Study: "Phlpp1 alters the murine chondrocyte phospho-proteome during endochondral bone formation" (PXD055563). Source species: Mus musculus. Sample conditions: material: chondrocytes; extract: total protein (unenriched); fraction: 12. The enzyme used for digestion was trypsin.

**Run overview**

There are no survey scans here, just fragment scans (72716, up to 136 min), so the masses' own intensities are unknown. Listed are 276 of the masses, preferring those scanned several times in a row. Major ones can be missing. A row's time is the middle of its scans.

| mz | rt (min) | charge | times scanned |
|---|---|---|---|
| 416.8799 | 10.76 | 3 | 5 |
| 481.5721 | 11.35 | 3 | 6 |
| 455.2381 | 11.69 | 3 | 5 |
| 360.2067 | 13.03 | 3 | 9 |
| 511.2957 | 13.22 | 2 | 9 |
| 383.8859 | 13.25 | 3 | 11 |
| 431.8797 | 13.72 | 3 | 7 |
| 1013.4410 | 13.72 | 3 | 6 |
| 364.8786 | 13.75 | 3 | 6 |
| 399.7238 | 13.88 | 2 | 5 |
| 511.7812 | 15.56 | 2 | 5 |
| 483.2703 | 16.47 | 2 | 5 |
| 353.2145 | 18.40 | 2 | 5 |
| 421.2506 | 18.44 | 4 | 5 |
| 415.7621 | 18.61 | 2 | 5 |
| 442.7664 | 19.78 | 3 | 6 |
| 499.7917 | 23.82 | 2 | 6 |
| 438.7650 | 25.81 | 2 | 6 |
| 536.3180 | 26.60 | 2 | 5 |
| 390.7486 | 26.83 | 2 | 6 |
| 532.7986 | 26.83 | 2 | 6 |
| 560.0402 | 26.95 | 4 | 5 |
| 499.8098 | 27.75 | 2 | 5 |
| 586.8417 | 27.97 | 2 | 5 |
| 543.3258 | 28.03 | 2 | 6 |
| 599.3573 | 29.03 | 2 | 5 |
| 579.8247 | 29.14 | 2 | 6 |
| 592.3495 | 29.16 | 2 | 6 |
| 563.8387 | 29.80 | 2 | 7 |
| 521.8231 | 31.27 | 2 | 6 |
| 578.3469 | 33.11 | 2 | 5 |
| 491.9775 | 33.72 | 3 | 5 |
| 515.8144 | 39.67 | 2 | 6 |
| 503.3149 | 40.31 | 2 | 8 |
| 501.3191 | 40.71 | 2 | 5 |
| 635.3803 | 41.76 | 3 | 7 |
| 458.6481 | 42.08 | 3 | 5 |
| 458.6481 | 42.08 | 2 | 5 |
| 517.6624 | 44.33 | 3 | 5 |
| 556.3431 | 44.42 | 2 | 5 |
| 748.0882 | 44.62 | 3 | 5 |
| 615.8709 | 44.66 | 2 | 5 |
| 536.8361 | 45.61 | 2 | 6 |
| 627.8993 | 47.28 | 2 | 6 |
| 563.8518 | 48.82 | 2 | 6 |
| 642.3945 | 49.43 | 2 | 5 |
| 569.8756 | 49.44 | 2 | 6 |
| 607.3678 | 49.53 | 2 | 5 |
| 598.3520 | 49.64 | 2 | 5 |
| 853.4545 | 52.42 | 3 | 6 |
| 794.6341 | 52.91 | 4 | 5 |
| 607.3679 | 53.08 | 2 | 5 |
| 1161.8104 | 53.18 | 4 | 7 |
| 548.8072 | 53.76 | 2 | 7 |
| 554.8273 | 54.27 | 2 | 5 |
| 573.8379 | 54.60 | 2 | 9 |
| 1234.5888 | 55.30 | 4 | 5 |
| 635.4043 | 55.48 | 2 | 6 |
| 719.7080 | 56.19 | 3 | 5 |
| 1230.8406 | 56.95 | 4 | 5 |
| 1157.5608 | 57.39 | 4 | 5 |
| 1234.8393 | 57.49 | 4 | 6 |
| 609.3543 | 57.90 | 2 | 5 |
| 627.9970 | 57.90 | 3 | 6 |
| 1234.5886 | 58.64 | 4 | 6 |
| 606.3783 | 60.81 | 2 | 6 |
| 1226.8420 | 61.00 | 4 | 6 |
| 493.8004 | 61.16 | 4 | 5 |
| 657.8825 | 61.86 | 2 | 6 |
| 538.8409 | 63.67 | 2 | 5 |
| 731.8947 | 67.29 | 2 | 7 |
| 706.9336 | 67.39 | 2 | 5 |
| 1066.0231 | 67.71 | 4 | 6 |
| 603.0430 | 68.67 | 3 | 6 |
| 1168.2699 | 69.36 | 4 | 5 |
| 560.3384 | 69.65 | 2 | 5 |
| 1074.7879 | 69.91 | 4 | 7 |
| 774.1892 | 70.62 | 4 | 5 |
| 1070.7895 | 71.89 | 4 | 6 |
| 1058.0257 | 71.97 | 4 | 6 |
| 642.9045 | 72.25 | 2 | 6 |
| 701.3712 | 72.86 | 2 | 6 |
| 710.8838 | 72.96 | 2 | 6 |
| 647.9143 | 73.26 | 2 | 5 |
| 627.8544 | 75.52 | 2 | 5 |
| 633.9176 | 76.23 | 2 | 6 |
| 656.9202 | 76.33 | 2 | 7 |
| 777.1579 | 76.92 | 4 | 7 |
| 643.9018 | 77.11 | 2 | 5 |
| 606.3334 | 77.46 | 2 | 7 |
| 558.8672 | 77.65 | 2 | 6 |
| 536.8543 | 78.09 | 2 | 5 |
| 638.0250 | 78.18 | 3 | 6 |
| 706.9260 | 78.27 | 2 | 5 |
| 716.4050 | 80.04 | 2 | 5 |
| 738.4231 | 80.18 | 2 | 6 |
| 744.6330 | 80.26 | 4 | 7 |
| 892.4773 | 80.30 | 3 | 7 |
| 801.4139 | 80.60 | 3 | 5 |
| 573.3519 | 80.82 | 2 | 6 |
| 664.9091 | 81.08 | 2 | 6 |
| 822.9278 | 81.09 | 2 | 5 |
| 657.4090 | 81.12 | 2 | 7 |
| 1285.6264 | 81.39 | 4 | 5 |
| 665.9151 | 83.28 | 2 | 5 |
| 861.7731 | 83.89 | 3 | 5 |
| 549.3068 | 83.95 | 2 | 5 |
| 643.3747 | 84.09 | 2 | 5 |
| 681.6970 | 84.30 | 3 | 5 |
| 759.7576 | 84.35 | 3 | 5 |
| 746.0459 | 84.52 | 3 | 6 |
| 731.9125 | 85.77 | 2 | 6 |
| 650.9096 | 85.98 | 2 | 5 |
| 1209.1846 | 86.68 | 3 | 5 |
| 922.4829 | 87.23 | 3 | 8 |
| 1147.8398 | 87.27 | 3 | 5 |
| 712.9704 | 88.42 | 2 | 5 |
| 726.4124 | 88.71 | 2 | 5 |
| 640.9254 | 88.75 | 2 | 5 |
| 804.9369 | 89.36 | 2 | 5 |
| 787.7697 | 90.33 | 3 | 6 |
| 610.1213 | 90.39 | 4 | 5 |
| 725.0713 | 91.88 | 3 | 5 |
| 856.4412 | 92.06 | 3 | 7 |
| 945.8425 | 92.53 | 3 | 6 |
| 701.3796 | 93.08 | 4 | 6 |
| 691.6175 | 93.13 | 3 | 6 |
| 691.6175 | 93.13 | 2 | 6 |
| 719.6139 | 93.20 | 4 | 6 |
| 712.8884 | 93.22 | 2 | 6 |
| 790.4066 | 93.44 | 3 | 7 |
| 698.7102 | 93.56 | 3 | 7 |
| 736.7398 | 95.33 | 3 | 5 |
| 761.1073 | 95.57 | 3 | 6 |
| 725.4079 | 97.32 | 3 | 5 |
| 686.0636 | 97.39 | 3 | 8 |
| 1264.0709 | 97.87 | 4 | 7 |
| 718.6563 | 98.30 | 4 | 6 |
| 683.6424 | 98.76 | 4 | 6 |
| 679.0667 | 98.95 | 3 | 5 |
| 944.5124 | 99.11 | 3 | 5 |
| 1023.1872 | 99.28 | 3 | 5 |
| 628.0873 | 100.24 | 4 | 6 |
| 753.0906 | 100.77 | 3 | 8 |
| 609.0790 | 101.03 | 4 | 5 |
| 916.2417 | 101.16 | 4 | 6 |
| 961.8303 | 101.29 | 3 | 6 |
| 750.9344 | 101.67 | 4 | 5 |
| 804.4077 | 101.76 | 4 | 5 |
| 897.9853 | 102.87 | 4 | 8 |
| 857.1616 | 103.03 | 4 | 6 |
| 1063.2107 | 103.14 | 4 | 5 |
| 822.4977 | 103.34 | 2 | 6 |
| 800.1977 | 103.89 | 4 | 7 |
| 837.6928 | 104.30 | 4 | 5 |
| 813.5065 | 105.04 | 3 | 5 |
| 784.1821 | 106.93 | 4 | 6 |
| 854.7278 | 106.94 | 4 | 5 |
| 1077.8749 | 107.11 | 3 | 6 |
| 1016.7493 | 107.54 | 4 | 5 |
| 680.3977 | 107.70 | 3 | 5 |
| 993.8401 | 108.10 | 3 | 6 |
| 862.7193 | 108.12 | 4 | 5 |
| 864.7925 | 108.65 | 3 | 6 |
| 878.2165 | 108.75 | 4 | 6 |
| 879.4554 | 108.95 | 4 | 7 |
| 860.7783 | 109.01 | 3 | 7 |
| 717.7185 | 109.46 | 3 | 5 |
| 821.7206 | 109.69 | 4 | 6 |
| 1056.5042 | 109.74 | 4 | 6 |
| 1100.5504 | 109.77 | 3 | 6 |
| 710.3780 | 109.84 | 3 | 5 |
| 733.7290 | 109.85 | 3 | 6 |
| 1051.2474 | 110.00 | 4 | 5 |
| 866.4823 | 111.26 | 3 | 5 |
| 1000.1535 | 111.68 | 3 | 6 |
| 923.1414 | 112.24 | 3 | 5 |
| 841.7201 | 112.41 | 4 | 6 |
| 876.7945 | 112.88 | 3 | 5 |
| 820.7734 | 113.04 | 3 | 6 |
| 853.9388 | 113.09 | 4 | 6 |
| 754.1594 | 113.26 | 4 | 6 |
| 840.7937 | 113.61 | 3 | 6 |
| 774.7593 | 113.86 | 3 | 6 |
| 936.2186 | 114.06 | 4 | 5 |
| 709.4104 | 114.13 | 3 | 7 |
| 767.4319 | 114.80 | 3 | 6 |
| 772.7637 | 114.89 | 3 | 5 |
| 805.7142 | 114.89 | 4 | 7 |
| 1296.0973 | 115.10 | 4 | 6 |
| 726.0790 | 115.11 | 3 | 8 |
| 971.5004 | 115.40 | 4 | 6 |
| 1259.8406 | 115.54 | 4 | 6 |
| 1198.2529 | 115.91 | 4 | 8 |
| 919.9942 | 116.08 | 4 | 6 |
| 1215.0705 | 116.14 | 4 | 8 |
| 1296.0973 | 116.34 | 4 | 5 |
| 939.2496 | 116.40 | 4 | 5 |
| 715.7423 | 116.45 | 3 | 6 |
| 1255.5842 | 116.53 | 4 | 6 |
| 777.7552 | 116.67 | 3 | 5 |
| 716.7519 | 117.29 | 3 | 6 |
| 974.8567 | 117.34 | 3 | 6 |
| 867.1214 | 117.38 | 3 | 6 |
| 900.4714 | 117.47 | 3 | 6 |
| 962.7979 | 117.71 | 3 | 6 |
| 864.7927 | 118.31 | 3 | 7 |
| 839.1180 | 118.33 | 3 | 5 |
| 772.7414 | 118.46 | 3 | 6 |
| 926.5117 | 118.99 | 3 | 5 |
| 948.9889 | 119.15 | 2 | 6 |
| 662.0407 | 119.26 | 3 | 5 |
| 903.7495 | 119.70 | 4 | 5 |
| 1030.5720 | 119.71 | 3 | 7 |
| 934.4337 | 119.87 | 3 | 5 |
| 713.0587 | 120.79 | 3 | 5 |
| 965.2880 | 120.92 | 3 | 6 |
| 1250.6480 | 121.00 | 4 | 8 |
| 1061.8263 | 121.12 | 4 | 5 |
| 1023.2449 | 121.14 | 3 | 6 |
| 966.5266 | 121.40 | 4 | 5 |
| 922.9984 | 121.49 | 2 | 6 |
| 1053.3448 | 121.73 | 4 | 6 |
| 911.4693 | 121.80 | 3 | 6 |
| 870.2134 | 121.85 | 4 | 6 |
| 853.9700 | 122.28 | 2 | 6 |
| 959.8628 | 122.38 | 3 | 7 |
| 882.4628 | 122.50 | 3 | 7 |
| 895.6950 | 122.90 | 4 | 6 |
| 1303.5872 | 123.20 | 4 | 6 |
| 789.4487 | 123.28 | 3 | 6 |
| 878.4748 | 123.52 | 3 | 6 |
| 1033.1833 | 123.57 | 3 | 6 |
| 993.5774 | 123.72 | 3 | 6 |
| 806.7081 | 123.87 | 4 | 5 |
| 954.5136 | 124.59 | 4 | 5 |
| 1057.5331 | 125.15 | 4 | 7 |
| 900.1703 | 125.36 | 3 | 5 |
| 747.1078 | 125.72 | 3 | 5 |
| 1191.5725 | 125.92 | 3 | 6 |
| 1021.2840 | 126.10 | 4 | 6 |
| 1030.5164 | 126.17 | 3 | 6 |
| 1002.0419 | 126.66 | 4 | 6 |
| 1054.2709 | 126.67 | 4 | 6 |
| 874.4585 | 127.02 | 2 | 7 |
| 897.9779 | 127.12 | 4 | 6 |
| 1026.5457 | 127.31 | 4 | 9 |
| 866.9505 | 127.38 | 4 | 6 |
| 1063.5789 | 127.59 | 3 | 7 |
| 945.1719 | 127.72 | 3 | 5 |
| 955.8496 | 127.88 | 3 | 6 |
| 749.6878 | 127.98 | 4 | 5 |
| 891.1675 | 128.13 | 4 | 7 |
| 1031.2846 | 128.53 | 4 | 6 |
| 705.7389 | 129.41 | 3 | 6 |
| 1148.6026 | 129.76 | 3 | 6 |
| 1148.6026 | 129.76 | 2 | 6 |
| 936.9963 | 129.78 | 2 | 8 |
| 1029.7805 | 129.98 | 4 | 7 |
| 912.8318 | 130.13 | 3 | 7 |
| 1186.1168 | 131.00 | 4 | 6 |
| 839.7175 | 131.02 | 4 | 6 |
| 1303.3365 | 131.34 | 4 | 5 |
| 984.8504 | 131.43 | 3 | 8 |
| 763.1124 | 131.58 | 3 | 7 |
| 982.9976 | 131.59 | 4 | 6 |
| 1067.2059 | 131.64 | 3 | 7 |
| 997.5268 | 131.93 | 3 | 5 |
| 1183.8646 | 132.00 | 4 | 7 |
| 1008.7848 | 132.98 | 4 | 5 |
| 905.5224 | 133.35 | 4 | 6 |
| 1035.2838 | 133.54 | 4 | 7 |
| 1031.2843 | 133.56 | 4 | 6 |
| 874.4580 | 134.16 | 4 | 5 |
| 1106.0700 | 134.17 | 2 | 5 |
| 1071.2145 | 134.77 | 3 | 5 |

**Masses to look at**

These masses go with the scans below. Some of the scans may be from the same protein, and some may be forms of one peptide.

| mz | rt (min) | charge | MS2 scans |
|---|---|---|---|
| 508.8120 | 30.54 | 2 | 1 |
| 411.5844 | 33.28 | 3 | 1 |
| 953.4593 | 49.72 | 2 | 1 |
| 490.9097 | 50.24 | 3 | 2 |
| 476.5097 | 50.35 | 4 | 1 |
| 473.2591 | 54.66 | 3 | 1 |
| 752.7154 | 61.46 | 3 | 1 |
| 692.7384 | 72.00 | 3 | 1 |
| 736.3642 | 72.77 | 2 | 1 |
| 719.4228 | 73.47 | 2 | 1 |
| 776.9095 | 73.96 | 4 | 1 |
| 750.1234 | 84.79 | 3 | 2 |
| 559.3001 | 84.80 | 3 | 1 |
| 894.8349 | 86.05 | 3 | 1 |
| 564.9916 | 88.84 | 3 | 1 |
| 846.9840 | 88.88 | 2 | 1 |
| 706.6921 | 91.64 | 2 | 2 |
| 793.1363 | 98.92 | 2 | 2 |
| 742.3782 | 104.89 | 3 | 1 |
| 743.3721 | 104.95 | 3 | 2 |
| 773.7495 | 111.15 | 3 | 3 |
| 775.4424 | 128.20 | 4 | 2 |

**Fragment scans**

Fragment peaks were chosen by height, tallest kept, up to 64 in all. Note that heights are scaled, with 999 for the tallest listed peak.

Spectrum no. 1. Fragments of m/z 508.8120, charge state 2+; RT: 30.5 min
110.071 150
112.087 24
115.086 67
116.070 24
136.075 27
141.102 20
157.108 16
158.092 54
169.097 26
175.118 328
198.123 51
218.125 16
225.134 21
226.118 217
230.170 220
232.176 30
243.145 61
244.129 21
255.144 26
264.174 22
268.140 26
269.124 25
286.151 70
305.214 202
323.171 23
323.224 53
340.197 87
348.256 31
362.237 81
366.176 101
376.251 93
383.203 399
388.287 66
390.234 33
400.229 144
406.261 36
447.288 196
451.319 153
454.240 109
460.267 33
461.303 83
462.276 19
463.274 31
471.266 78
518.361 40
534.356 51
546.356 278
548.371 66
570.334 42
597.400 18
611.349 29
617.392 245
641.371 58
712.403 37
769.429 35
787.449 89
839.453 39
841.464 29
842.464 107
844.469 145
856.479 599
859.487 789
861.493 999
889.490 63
Peptide call: [+304.2071]-AAVAPQR [95%]
From: RNA-binding protein 42 (Rbm42, Q91V81)
Marked peaks:
ion	m/z
immonium R-NH3	112.09
y1-H2O	157.11
y1-NH3	158.09
y1	175.12
y2-NH3	286.15
tag ion	305.21
a1	348.26
b1	376.25
y3-NH3	383.20
y3	400.23
b2	447.29
y4-NH3	454.24
y4	471.27
a3	518.36
b3	546.36
y5	570.33
b4	617.39
y6	641.37

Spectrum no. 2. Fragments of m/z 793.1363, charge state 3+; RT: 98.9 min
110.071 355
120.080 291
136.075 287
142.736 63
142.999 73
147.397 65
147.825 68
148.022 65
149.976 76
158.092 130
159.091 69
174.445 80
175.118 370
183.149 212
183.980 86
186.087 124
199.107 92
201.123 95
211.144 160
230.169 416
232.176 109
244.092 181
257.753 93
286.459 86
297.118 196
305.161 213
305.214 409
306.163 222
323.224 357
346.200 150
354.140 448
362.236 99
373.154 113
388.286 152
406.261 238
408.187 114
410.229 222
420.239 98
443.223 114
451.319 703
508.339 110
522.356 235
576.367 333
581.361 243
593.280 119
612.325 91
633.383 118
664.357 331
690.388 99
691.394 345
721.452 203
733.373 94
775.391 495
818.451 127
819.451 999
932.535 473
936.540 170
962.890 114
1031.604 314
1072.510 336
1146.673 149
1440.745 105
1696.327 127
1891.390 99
Peptide call: [+304.2071]-TGIDQLVVTPISQAQAK[+304.2071] [99%]
From: ATP-dependent RNA helicase DHX8 (Dhx8, A2A4P0)
Marked peaks:
ion	m/z
tag ion	305.21
b1	406.26
y1	451.32
y2	522.36
b3	576.37
y3-NH3	633.38
b4	691.39
y4	721.45
b5	819.45
b6	932.54
y6	936.54
b7	1031.60
y8	1146.67

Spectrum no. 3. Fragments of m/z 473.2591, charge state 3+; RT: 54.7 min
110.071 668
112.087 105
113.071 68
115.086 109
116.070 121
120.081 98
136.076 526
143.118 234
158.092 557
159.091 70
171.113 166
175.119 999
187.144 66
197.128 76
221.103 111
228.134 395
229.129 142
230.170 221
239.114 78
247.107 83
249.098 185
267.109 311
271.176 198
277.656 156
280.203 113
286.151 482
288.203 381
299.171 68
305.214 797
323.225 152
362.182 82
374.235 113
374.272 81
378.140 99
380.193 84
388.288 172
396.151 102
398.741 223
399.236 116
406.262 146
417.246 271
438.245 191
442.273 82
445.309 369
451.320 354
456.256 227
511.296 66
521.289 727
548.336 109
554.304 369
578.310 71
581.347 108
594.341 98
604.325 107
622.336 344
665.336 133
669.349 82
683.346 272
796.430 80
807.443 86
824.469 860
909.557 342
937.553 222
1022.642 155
Peptide call: [+304.2071]-TDTLEHELR [99%]
From: Tax1-binding protein 1 homolog (Tax1bp1, Q3UKC1)
Marked peaks:
ion	m/z
immonium H	110.07
immonium R-NH3	112.09
y1-NH3	158.09
y1	175.12
y2-NH3	271.18
y4++	277.66
y2	288.20
tag ion	305.21
int LEH-H2O	362.18
int EHE-H2O	378.14
int LEH	380.19
int EHE	396.15
y3-H2O	399.24
b1	406.26
y3	417.25
b2	521.29
y4	554.30
a3	594.34
b3-H2O	604.33
b3	622.34
y5-H2O	665.34
y5	683.35
y6	796.43

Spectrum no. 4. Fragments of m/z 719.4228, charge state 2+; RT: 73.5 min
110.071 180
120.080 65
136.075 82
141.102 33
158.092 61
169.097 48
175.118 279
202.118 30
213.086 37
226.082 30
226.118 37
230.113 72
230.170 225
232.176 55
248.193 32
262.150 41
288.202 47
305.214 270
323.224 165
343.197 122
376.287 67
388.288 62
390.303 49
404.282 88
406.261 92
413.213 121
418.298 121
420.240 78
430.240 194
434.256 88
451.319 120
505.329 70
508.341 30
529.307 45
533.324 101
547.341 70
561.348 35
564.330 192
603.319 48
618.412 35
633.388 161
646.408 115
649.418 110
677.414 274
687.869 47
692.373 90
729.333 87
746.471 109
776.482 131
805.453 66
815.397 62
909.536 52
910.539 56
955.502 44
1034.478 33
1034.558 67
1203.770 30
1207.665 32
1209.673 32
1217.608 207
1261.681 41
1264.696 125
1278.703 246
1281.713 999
Peptide call: [+304.2071]-VTQLYVPASR [99%]
From: Ubiquitin-protein ligase E3C (Ube3c, Q80U95)
Marked peaks:
ion	m/z
immonium Y	136.08
y1-NH3	158.09
y1	175.12
y2	262.15
tag ion	305.21
int TQL	343.20
a1	376.29
b1	404.28
y4-NH3	413.21
y4	430.24
b2	505.33
y5	529.31
b3	633.39
y6	692.37
b4	746.47
y7	805.45
b5	909.54
b5 iso1	910.54
y9	1034.56

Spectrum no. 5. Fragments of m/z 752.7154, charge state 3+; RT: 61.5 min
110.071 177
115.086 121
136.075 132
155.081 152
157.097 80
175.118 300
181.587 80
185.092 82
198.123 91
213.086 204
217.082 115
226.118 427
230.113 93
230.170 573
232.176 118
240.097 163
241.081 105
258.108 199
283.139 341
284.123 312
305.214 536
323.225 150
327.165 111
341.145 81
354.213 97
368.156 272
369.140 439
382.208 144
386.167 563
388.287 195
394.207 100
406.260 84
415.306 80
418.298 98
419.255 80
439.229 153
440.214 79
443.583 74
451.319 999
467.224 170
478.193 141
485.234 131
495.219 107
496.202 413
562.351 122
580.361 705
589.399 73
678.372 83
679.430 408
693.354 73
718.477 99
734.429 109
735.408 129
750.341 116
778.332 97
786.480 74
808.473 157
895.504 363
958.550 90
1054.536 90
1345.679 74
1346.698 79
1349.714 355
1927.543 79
Peptide call: QEQVPGEPDPQGVSEVEK[+304.2071] [90%]
From: Opioid growth factor receptor (Ogfr, Q99PG2)
Marked peaks:
ion	m/z
a2	230.11
b2-H2O	240.10
b2-NH3	241.08
b2	258.11
int PQG	283.14
int PGE	284.12
tag ion	305.21
int DPQ	341.15
b3-H2O	368.16
b3-NH3	369.14
int QVPG	382.21
b3	386.17
y1	451.32
b4-H2O	467.22
b4	485.23
int PDPQG	495.22
int PGEPD	496.20
y2-H2O	562.35
y2	580.36
y3	679.43
b7-H2O	750.34
y4	808.47
y5	895.50

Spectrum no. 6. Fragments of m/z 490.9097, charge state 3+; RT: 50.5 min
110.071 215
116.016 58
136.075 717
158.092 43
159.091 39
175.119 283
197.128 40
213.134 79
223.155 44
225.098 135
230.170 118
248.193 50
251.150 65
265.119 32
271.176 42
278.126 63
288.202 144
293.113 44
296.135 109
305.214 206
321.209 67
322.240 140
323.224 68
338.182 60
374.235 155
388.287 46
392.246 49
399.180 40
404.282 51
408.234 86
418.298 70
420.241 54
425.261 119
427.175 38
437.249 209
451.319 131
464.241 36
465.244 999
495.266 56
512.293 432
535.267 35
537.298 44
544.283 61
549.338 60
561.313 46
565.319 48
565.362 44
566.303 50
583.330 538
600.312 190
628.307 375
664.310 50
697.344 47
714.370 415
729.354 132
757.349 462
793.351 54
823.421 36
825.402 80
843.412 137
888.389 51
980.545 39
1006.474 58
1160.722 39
Peptide call: [+304.2071]-C[+57.0215]YEMASHLR [99%]
From: Profilin-1 (Pfn1, P62962)
Marked peaks:
ion	m/z
immonium H	110.07
immonium Y	136.08
y1-NH3	158.09
y1	175.12
y3++	213.13
int HL-CO	223.16
int SH	225.10
int HL	251.15
int YE-CO	265.12
y2-NH3	271.18
int ASH-H2O	278.13
y2	288.20
int YE	293.11
int ASH	296.14
tag ion	305.21
int SHL	338.18
y3-NH3	408.23
y3	425.26
int MASH	427.18
a1	437.25
b1	465.24
y4-NH3	495.27
y4	512.29
y5-H2O	565.32
y5-NH3	566.30
y5	583.33
a2	600.31
b2	628.31
y6-NH3	697.34
y6	714.37
a3	729.35
b3	757.35
y7-H2O	825.40
y7	843.41
b4	888.39
y8	1006.47

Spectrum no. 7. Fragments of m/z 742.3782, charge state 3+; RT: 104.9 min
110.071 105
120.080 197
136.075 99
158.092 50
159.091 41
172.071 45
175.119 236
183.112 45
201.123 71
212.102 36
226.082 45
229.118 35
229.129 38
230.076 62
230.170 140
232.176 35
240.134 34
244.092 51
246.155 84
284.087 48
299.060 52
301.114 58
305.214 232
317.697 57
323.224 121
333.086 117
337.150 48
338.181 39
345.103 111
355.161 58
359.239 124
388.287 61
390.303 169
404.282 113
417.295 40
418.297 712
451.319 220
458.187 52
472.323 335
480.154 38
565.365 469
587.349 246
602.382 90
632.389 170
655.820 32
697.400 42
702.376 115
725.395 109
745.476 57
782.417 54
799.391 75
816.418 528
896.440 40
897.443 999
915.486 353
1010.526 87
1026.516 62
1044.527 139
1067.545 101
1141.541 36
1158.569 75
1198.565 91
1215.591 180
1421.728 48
Peptide call: [+304.2071]-IFC[+57.0215]GDLGNEVNDDILAR [99%]
From: RNA-binding protein 42 (Rbm42, Q91V81)
Marked peaks:
ion	m/z
immonium F	120.08
y1-NH3	158.09
int GN	172.07
y1	175.12
int DL-CO	201.12
int NE-H2O	226.08
int DL	229.12
y2-NH3	229.13
int ND	230.08
int NE	244.09
y2	246.16
int GNE	301.11
tag ion	305.21
int C[+57.0215]GD	333.09
int NDD	345.10
y3	359.24
a1	390.30
b1	418.30
int EVND	458.19
y4	472.32
int FC[+57.0215]GD	480.15
b2	565.37
y5	587.35
a3	697.40
y6	702.38
b3	725.40
b4	782.42
y7-NH3	799.39
y7	816.42
b5	897.44
y8	915.49
b6	1010.53
y9-H2O	1026.52
y9	1044.53
b7	1067.55
y10-NH3	1141.54
y10	1158.57
y11-NH3	1198.57
y11	1215.59

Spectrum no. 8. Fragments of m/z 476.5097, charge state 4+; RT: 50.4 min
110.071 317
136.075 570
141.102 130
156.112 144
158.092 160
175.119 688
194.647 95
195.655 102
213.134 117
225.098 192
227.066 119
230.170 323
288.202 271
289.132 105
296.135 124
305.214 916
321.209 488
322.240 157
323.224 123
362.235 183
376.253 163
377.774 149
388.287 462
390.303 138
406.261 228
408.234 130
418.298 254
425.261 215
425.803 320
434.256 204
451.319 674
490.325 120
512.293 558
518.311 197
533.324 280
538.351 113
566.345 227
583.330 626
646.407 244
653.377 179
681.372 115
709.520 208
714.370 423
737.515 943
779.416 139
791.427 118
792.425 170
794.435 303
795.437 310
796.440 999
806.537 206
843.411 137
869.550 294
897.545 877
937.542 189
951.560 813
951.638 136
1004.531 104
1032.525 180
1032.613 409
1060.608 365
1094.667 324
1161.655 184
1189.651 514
Compared with scan 6, the neutral mass is about 432.30 Da heavier. The peaks in common include that scan's y1, y2, y3, y3++, y4, y5, y6 and y7. Shifted by that mass: that scan's b1 to 897.55 (b2 here), b2 to 1060.61 (b3 here), b3 to 1189.65 (b4 here).
Peptide call: [+304.2071]-K[+304.2071]C[+57.0215]YEMASHLR [99%]
From: Profilin-1 (Pfn1, P62962)
Marked peaks:
ion	m/z
immonium H	110.07
immonium Y	136.08
y1-NH3	158.09
y1	175.12
y3++	213.13
int SH	225.10
y2	288.20
int ASH	296.14
tag ion	305.21
y3-NH3	408.23
y3	425.26
y4	512.29
y5	583.33
a1	709.52
y6	714.37
b1	737.52
y7	843.41
a2	869.55
b2	897.55
a3	1032.61
b3	1060.61
a4	1161.66
b4	1189.65

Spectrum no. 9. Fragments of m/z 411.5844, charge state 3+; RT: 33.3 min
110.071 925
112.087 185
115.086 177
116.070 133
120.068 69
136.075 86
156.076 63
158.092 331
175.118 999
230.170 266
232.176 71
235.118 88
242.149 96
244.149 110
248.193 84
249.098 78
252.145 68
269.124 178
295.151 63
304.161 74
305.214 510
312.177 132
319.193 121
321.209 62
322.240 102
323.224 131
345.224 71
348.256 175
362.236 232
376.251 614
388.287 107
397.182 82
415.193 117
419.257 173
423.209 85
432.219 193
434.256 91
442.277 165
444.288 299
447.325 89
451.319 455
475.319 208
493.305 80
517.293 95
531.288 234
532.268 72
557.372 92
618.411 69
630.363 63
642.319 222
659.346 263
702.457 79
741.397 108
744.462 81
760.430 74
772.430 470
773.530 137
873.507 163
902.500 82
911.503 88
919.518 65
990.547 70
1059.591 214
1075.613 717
Peptide call: [+304.2071]-RLQVQER [99%]
From: GTP cyclohydrolase 1 (Gch1, Q05915)
Marked peaks:
ion	m/z
immonium R-NH3	112.09
y1-NH3	158.09
y1	175.12
y2	304.16
tag ion	305.21
y3-NH3	415.19
y3	432.22
y4	531.29
b2-NH3	557.37
y5-NH3	642.32
y5	659.35
b3	702.46
y6	772.43

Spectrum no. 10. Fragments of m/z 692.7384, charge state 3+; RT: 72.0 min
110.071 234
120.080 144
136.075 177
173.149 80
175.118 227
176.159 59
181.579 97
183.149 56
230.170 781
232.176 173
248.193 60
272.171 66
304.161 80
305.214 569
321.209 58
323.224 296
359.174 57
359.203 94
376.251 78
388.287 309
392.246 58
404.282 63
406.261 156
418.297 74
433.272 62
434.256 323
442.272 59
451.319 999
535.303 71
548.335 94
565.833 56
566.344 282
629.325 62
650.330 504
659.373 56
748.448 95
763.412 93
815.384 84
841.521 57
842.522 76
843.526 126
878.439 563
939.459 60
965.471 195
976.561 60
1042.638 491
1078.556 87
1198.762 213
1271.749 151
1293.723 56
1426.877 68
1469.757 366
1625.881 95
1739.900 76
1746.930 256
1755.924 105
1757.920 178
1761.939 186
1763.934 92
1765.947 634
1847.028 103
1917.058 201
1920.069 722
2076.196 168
Peptide call: [+304.2071]-ETDLDSLK[+304.2071]DK[+304.2071] [99%]
From: Tax1-binding protein 1 homolog (Tax1bp1, Q3UKC1)
Marked peaks:
ion	m/z
tag ion	305.21
a1	406.26
b1	434.26
y1	451.32
b2	535.30
y2-H2O	548.34
y2	566.34
b3	650.33
int DSLK[+304.2071]	748.45
b4	763.41
b5	878.44
b6	965.47
b7	1078.56
y5	1198.76
y7	1426.88
b9	1625.88
prec	2076.20

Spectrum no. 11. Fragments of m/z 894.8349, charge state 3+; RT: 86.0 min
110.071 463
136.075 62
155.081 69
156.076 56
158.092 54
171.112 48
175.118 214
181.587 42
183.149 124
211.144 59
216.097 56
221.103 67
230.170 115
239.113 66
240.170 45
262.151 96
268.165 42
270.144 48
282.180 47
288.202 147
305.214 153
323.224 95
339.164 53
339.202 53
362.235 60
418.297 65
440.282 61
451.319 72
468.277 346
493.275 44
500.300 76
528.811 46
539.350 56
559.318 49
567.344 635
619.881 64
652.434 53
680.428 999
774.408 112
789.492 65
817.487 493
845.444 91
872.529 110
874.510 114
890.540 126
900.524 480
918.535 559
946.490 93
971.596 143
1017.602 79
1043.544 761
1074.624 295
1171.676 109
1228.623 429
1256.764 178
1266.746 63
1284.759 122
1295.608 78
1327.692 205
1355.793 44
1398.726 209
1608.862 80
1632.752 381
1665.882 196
Peptide call: [+304.2071]-YVIHTVGPIAVGQPTASQAAELR [99%]
From: ADP-ribose glycohydrolase MACROD1 (Macrod1, Q922B1)
Marked peaks:
ion	m/z
immonium H	110.07
immonium Y	136.08
int GP	155.08
y1-NH3	158.09
int AV	171.11
y1	175.12
int PI-CO	183.15
int PI	211.14
int SQ	216.10
int HT-H2O	221.10
int HT	239.11
int GPI	268.17
int PTA	270.14
int PIA	282.18
y2	288.20
tag ion	305.21
int GPIA	339.20
a1	440.28
b1	468.28
b6-H2O++	500.30
b7-H2O++	528.81
a2	539.35
y5	559.32
b2	567.34
a3	652.43
b3	680.43
y7	774.41
a4	789.49
b4	817.49
y8	845.44
a5	890.54
b5-H2O	900.52
b5	918.54
y9	946.49
b6	1017.60
y10	1043.54
b7	1074.62
b8	1171.68
y12	1228.62
a9	1256.76
b9-H2O	1266.75
b9	1284.76
y13	1327.69
b10	1355.79
y14	1398.73
y16	1608.86
y17	1665.88

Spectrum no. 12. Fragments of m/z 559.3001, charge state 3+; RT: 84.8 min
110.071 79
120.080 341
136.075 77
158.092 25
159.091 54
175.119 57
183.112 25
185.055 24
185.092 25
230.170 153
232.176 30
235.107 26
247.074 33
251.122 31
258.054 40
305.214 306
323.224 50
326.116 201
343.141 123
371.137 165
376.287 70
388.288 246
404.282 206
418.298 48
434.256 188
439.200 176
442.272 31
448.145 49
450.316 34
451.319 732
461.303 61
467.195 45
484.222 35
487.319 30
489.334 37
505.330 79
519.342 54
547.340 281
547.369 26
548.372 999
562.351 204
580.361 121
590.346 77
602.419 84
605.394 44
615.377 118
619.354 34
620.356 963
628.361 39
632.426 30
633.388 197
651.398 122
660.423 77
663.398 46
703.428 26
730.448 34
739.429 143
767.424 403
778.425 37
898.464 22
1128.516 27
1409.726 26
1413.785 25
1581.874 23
Peptide call: [+304.2071]-VTDFMDDPK[+304.2071] [99%]
From: Protein IMPACT (Impact, O55091)
Marked peaks:
ion	m/z
immonium F	120.08
int MD	247.07
tag ion	305.21
a1	376.29
b1	404.28
y1	451.32
b2-H2O	487.32
b2	505.33
y2	548.37
b3	620.36
y3	663.40
a4	739.43
b4	767.42
y4	778.43
b5	898.46
b7	1128.52

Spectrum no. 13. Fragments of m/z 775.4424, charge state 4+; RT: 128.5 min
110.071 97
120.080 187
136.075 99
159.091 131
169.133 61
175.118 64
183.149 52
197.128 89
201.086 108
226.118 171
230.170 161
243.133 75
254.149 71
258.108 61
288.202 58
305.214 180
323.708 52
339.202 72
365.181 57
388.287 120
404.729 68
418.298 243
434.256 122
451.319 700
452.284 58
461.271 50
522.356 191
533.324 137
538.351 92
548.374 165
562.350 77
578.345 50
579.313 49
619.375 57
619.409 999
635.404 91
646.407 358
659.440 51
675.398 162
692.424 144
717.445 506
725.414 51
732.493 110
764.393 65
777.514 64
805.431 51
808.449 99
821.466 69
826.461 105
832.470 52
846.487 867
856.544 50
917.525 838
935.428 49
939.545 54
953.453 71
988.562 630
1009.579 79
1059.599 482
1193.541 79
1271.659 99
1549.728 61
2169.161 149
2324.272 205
Peptide call: [+304.2071]-EVLAEAAAILEPVGLQEEAELPAK[+304.2071] [99%]
From: Outer kinetochore KNL1 complex subunit ZWINT (Zwint, Q9CQU5)
Marked peaks:
ion	m/z
int PV-CO	169.13
int PV	197.13
int AE	201.09
int LE	243.13
int PVG	254.15
int QE	258.11
tag ion	305.21
b1	434.26
y1	451.32
y2	522.36
b2	533.32
y3	619.41
b3	646.41
b4	717.45
y4	732.49
b5	846.49
b6	917.53
b7	988.56
b8	1059.60

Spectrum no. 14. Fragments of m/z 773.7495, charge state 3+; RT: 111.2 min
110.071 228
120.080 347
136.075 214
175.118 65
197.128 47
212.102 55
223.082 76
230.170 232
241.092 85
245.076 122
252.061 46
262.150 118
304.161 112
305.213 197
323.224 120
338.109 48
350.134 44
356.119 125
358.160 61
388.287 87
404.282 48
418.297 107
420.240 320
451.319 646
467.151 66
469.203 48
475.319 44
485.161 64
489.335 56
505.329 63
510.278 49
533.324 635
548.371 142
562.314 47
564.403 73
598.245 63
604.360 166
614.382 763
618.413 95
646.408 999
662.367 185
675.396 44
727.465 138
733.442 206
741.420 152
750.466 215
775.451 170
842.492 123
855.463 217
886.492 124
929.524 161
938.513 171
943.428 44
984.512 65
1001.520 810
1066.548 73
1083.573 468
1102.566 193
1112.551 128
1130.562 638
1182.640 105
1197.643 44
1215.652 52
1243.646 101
Peptide call: [+304.2071]-DLISH[+15.9949]DELFSDIYK[+304.2071] [90%]
From: Translationally-controlled tumor protein (Tpt1, P63028)
Marked peaks:
ion	m/z
immonium H	110.07
immonium F	120.08
immonium Y	136.08
int SH[+15.9949]-H2O	223.08
int SH[+15.9949]	241.09
int DE	245.08
tag ion	305.21
int SH[+15.9949]D-H2O	338.11
int FSD	350.13
int SH[+15.9949]D	356.12
int DEL	358.16
b1	420.24
y1	451.32
int ISH[+15.9949]D	469.20
int SH[+15.9949]DE	485.16
a2	505.33
b2	533.32
y2	614.38
a3	618.41
b3	646.41
y3	727.47
b4	733.44
y4	842.49
b5	886.49
y5	929.52
b6	1001.52
a7	1102.57
b7-H2O	1112.55
b7	1130.56
a8	1215.65
b8	1243.65

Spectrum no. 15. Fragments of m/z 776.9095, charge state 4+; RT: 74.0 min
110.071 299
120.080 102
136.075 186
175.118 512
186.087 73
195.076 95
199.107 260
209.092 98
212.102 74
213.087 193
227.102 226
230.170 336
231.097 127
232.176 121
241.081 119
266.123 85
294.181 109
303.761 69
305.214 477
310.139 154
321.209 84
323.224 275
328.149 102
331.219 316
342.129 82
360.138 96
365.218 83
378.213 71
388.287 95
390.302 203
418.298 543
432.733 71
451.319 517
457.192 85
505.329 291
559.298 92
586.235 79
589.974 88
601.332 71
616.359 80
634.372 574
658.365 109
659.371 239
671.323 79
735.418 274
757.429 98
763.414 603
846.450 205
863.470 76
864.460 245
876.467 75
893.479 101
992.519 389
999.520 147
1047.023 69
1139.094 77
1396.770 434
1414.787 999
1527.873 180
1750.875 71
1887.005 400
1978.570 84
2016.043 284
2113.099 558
Peptide call: [+304.2071]-ISEETQPETEELPPVAHGVPITDRR [99%]
From: Protein IMPACT (Impact, O55091)
Marked peaks:
ion	m/z
immonium H	110.07
y1	175.12
int PE-CO	199.11
int PE-H2O	209.09
int ET-H2O	213.09
int PE	227.10
int ET	231.10
int AHG	266.12
int PPV	294.18
tag ion	305.21
int PET-H2O	310.14
int PET	328.15
y2	331.22
int EET-H2O	342.13
int EET	360.14
int PPVA	365.22
a1	390.30
b1	418.30
int PETE	457.19
b2	505.33
int PPVAHG	559.30
int PETEE	586.24
b3-H2O	616.36
b3	634.37
y12++	659.37
a4	735.42
y6	757.43
b4	763.41
b5-H2O	846.45
b5	864.46
y16++	893.48
b6	992.52
y18-H2O++	999.52
y13-H2O	1396.77
y13	1414.79
y14	1527.87
y17	1887.01
y18	2016.04
y19	2113.10

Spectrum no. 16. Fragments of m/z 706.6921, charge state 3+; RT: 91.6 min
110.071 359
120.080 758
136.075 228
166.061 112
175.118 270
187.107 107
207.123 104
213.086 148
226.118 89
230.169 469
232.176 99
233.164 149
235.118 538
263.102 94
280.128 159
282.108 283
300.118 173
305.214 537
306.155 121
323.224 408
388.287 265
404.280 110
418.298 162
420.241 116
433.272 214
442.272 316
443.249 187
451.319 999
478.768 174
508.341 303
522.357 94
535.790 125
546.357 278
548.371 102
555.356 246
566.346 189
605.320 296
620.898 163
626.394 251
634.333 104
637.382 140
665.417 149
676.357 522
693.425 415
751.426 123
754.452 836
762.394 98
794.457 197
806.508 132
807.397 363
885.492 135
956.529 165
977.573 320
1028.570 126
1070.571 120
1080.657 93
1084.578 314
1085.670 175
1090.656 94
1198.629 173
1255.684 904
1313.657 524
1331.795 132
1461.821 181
Peptide call: [+304.2071]-HIAQMANQDPDSILFN [99%]
From: H(+)/Cl(-) exchange transporter 5 (Clcn5, Q9WVD4)
Marked peaks:
ion	m/z
immonium H	110.07
immonium F	120.08
y2-NH3	263.10
y2	280.13
int PDS-H2O	282.11
int PDS	300.12
tag ion	305.21
b1	442.27
b5++	443.25
b6++	478.77
b7++	535.79
b2	555.36
b3	626.39
b4	754.45
b5	885.49
b6	956.53
b7	1070.57
b8	1198.63
b9	1313.66

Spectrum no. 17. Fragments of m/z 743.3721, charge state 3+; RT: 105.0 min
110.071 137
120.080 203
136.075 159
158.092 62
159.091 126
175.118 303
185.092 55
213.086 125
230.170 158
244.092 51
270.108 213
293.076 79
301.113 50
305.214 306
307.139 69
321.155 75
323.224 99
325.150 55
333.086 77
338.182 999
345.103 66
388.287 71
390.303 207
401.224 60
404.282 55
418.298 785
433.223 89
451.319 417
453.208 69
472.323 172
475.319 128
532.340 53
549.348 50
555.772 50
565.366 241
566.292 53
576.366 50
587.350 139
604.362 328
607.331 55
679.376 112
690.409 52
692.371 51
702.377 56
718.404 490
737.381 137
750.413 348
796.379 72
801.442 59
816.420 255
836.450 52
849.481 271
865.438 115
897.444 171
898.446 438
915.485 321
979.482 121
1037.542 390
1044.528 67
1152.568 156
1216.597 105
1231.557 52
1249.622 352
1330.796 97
Peptide call: [+304.2071]-IGENM[+15.9949]NPDGMVALLDYR [99%]
From: Translationally-controlled tumor protein (Tpt1, P63028)
Marked peaks:
ion	m/z
immonium Y	136.08
y1-NH3	158.09
y1	175.12
int PD-CO	185.09
int PD	213.09
int EN	244.09
int PDG	270.11
int GEN	301.11
tag ion	305.21
y2-NH3	321.16
y2	338.18
a1	390.30
b1	418.30
y3	453.21
b2	475.32
y4	566.29
a3	576.37
b3	604.36
y5	679.38
a4	690.41
b4	718.40
y6	750.41
b5-CH4SO	801.44
y7	849.48
b5	865.44
b6-CH4SO	915.49
b6	979.48
y9	1037.54
y10	1152.57
b9-NH3	1231.56
y11	1249.62

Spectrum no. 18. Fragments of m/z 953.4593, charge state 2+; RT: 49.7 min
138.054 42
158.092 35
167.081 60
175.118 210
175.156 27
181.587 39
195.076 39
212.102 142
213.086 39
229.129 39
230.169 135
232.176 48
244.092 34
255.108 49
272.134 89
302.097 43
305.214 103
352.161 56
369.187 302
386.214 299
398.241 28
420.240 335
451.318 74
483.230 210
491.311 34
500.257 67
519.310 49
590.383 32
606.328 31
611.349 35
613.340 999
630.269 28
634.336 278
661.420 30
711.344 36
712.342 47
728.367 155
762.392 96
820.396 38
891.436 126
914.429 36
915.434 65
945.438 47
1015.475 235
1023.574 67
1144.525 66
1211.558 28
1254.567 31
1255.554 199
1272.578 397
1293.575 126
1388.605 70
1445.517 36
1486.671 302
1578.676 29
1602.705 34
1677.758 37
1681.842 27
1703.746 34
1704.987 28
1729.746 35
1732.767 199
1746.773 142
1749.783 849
Peptide call: [+304.2071]-DVDQETGEDLNPNR [99%]
From: ATP-dependent RNA helicase DHX8 (Dhx8, A2A4P0)
Marked peaks:
ion	m/z
y1-NH3	158.09
y1	175.12
int NP	212.10
int DQ	244.09
y2-NH3	272.13
int GED	302.10
tag ion	305.21
y3-NH3	369.19
y3	386.21
b1	420.24
y4-NH3	483.23
a2	491.31
y4	500.26
b2	519.31
y5	613.34
b3	634.34
y6-NH3	711.34
y6	728.37
b4	762.39
b5	891.44
y8	914.43
y9	1015.48
y10	1144.53
y11-H2O	1254.57
y11-NH3	1255.55
y11	1272.58
b9	1293.58
y13	1486.67

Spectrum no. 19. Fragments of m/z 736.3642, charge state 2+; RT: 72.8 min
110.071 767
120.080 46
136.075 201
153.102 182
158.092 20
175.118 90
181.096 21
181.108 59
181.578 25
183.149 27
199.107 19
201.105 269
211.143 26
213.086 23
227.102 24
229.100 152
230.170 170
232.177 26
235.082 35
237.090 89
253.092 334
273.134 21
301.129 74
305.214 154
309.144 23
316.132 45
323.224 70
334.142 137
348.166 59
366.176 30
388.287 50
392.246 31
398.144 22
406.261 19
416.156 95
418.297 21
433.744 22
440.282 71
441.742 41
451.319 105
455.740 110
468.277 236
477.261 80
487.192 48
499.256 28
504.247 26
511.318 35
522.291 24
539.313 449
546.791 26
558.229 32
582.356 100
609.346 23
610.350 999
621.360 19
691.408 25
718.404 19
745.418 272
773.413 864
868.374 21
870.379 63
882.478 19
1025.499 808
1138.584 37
Peptide call: [+304.2071]-YAAYHDLPMS [99%]
From: Deoxyribose-phosphate aldolase (Dera, Q91YP3)
Marked peaks:
ion	m/z
immonium H	110.07
immonium Y	136.08
int LP-CO	183.15
int PM-CO	201.11
int LP	211.14
int PM	229.10
y2	237.09
int HD	253.09
int YH-CO	273.13
int YH	301.13
tag ion	305.21
y3-H2O	316.13
y3	334.14
int HDL	366.18
int YHD	416.16
a1	440.28
b5++	455.74
b1	468.28
int AYHD	487.19
b6-H2O++	504.25
a2	511.32
b2	539.31
a3	582.36
b3	610.35
a4	745.42
b4	773.41
b6	1025.50
b7	1138.58

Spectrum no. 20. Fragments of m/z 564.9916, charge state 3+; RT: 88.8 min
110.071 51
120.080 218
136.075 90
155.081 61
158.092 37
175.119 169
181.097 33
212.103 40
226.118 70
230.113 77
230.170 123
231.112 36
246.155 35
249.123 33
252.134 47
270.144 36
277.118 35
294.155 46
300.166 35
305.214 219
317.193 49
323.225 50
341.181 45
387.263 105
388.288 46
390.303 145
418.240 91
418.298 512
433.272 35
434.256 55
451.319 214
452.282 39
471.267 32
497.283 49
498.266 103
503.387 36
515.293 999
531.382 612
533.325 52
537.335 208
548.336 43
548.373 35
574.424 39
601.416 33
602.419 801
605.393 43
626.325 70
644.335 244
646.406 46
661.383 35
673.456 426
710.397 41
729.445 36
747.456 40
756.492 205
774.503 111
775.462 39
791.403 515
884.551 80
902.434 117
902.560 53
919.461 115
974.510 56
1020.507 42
Peptide call: [+304.2071]-ILAATQFEPTAAR [99%]
From: Endoplasmic reticulum aminopeptidase 1 (Erap1, Q9EQH2)
Marked peaks:
ion	m/z
immonium F	120.08
y1-NH3	158.09
y1	175.12
int TQ-H2O	212.10
int TQ	230.11
y2	246.16
int FE-CO	249.12
int PTA-H2O	252.13
int PTA	270.14
int FE	277.12
y3-NH3	300.17
tag ion	305.21
y3	317.19
int PTAA	341.18
a1	390.30
y4	418.24
b1	418.30
y5-H2O	497.28
y5-NH3	498.27
a2	503.39
y5	515.29
b2	531.38
a3	574.42
b3	602.42
y6-H2O	626.33
y6	644.34
b4	673.46
b5-H2O	756.49
b5	774.50
y7	791.40
b6-H2O	884.55
y8-NH3	902.43
b6	902.56
y8	919.46
y9	1020.51

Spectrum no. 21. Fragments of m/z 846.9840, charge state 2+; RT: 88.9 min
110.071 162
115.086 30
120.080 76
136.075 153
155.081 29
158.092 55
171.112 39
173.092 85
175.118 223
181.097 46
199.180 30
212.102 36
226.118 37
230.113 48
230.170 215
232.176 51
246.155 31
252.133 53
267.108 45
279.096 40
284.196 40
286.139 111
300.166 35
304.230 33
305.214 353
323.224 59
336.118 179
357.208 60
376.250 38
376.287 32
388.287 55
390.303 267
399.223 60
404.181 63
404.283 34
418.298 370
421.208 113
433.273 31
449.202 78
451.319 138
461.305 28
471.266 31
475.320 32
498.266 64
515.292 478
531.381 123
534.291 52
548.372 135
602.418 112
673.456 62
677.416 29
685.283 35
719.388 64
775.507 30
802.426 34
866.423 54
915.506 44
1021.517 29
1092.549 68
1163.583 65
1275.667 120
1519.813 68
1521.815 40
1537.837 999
Same neutral mass as scan 20, in a different charge state and at about the same time. Shared peaks include scan 20's b1, b2, b3, b4, y1, y2 and y5.
Peptide call: [+304.2071]-ILAATQFEPTAAR [99%]
From: Endoplasmic reticulum aminopeptidase 1 (Erap1, Q9EQH2)
Marked peaks:
ion	m/z
immonium F	120.08
y1-NH3	158.09
y1	175.12
y2	246.16
y3-NH3	300.17
tag ion	305.21
a1	390.30
b1	418.30
y5-NH3	498.27
y5	515.29
b2	531.38
b3	602.42
b4	673.46
y12	1275.67

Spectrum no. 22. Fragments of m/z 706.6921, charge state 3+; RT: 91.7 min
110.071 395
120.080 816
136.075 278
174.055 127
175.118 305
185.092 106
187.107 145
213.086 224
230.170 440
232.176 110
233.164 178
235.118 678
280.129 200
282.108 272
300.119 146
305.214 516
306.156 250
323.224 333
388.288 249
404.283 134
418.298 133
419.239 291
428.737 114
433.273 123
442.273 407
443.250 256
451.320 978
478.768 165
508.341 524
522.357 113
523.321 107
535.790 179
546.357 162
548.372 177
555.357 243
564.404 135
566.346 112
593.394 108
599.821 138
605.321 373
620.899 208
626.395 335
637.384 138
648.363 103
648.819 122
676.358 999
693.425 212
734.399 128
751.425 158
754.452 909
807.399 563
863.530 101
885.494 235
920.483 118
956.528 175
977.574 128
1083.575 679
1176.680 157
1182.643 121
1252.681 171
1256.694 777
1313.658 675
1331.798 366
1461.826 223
The same precursor as scan 16 and at about the same time. Recurring here: scan 16's b4, b5, b5++, b6, b6++, b7++, b9 and y2.
Peptide call: [+304.2071]-HIAQMANQDPDSILFN [99%]
From: H(+)/Cl(-) exchange transporter 5 (Clcn5, Q9WVD4)
Marked peaks:
ion	m/z
immonium H	110.07
immonium F	120.08
y2	280.13
int PDS-H2O	282.11
int PDS	300.12
tag ion	305.21
b1	442.27
b5++	443.25
b6++	478.77
b7++	535.79
b2	555.36
b8++	599.82
b3	626.40
b9-NH3++	648.82
b4	754.45
b5	885.49
b6	956.53
b9	1313.66

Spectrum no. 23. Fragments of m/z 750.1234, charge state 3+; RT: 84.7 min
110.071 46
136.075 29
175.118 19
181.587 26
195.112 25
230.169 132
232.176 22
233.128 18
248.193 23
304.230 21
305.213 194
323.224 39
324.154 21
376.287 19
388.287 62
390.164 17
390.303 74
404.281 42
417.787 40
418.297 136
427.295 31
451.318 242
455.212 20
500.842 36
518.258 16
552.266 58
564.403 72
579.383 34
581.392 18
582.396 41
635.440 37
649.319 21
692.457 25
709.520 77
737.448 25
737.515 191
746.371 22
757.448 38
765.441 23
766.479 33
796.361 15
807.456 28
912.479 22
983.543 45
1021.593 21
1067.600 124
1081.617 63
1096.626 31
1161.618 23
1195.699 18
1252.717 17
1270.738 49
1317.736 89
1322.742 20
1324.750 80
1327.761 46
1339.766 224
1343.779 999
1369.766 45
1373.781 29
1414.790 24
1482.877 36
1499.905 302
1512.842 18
Peptide call: [+304.2071]-K[+304.2071]PPPPELDMAIK[+304.2071] [99%]
From: UPF0690 protein C1orf52 homolog (Q9CWU4)
Marked peaks:
ion	m/z
tag ion	305.21
b2++	417.79
y1	451.32
y2	564.40
y3	635.44
a1	709.52
b1	737.52
y4	766.48
b9++	807.46
y9	1317.74
y10	1414.79
b8	1482.88

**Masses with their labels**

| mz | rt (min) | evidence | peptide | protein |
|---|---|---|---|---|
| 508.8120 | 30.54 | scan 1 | [+304.2071]-AAVAPQR | Rbm42 |
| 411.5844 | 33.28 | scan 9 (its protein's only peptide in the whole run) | [+304.2071]-RLQVQER | Gch1 (rests on one peptide) |
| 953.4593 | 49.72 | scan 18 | [+304.2071]-DVDQETGEDLNPNR | Dhx8 |
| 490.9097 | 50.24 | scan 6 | [+304.2071]-C[+57.0215]YEMASHLR | Pfn1 |
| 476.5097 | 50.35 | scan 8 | [+304.2071]-K[+304.2071]C[+57.0215]YEMASHLR | Pfn1 |
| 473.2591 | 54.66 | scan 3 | [+304.2071]-TDTLEHELR | Tax1bp1 |
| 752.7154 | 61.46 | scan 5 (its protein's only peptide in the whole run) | QEQVPGEPDPQGVSEVEK[+304.2071] | Ogfr (rests on one peptide) |
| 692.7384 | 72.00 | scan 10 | [+304.2071]-ETDLDSLK[+304.2071]DK[+304.2071] | Tax1bp1 |
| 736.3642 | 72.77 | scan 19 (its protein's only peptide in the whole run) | [+304.2071]-YAAYHDLPMS | Dera (rests on one peptide) |
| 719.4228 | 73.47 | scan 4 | [+304.2071]-VTQLYVPASR | Ube3c |
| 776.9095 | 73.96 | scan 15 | [+304.2071]-ISEETQPETEELPPVAHGVPITDRR | Impact |
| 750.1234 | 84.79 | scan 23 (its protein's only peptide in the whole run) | [+304.2071]-K[+304.2071]PPPPELDMAIK[+304.2071] | UPF0690 protein C1orf52 homolog (Q9CWU4) (rests on one peptide) |
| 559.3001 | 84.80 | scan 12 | [+304.2071]-VTDFMDDPK[+304.2071] | Impact |
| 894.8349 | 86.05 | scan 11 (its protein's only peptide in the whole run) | [+304.2071]-YVIHTVGPIAVGQPTASQAAELR | Macrod1 (rests on one peptide) |
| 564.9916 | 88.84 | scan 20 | [+304.2071]-ILAATQFEPTAAR | Erap1 |
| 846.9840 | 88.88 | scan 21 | [+304.2071]-ILAATQFEPTAAR | Erap1 |
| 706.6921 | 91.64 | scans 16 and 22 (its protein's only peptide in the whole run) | [+304.2071]-HIAQMANQDPDSILFN | Clcn5 (rests on one peptide) |
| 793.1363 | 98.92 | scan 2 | [+304.2071]-TGIDQLVVTPISQAQAK[+304.2071] | Dhx8 |
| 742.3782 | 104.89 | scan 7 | [+304.2071]-IFC[+57.0215]GDLGNEVNDDILAR | Rbm42 |
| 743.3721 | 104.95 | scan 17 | [+304.2071]-IGENM[+15.9949]NPDGMVALLDYR | Tpt1 |
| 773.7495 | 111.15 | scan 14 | [+304.2071]-DLISH[+15.9949]DELFSDIYK[+304.2071] | Tpt1 |
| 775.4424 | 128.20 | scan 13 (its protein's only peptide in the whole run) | [+304.2071]-EVLAEAAAILEPVGLQEEAELPAK[+304.2071] | Zwint (rests on one peptide) |

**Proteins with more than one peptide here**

- Scans 1 and 7: 2 peptides of RNA-binding protein 42 (Rbm42, Q91V81). These scans cover residues 145-151 and 381-397 of its 478 residues.
- Scans 2 and 18: 2 peptides of ATP-dependent RNA helicase DHX8 (Dhx8, A2A4P0). These scans cover residues 361-374 and 893-909 of its 1244 residues.
- Scans 3 and 10: 2 peptides of Tax1-binding protein 1 homolog (Tax1bp1, Q3UKC1). These scans cover residues 249-258 and 424-432 of its 814 residues.
- Scans 6 and 8: 2 peptides of Profilin-1 (Pfn1, P62962). These scans cover residues 127-136 of its 140 residues.
- Scans 12 and 15: 2 peptides of Protein IMPACT (Impact, O55091). These scans cover residues 41-49 and 158-182 of its 318 residues.
- Scans 14 and 17: 2 peptides of Translationally-controlled tumor protein (Tpt1, P63028). These scans cover residues 6-19 and 136-152 of its 172 residues.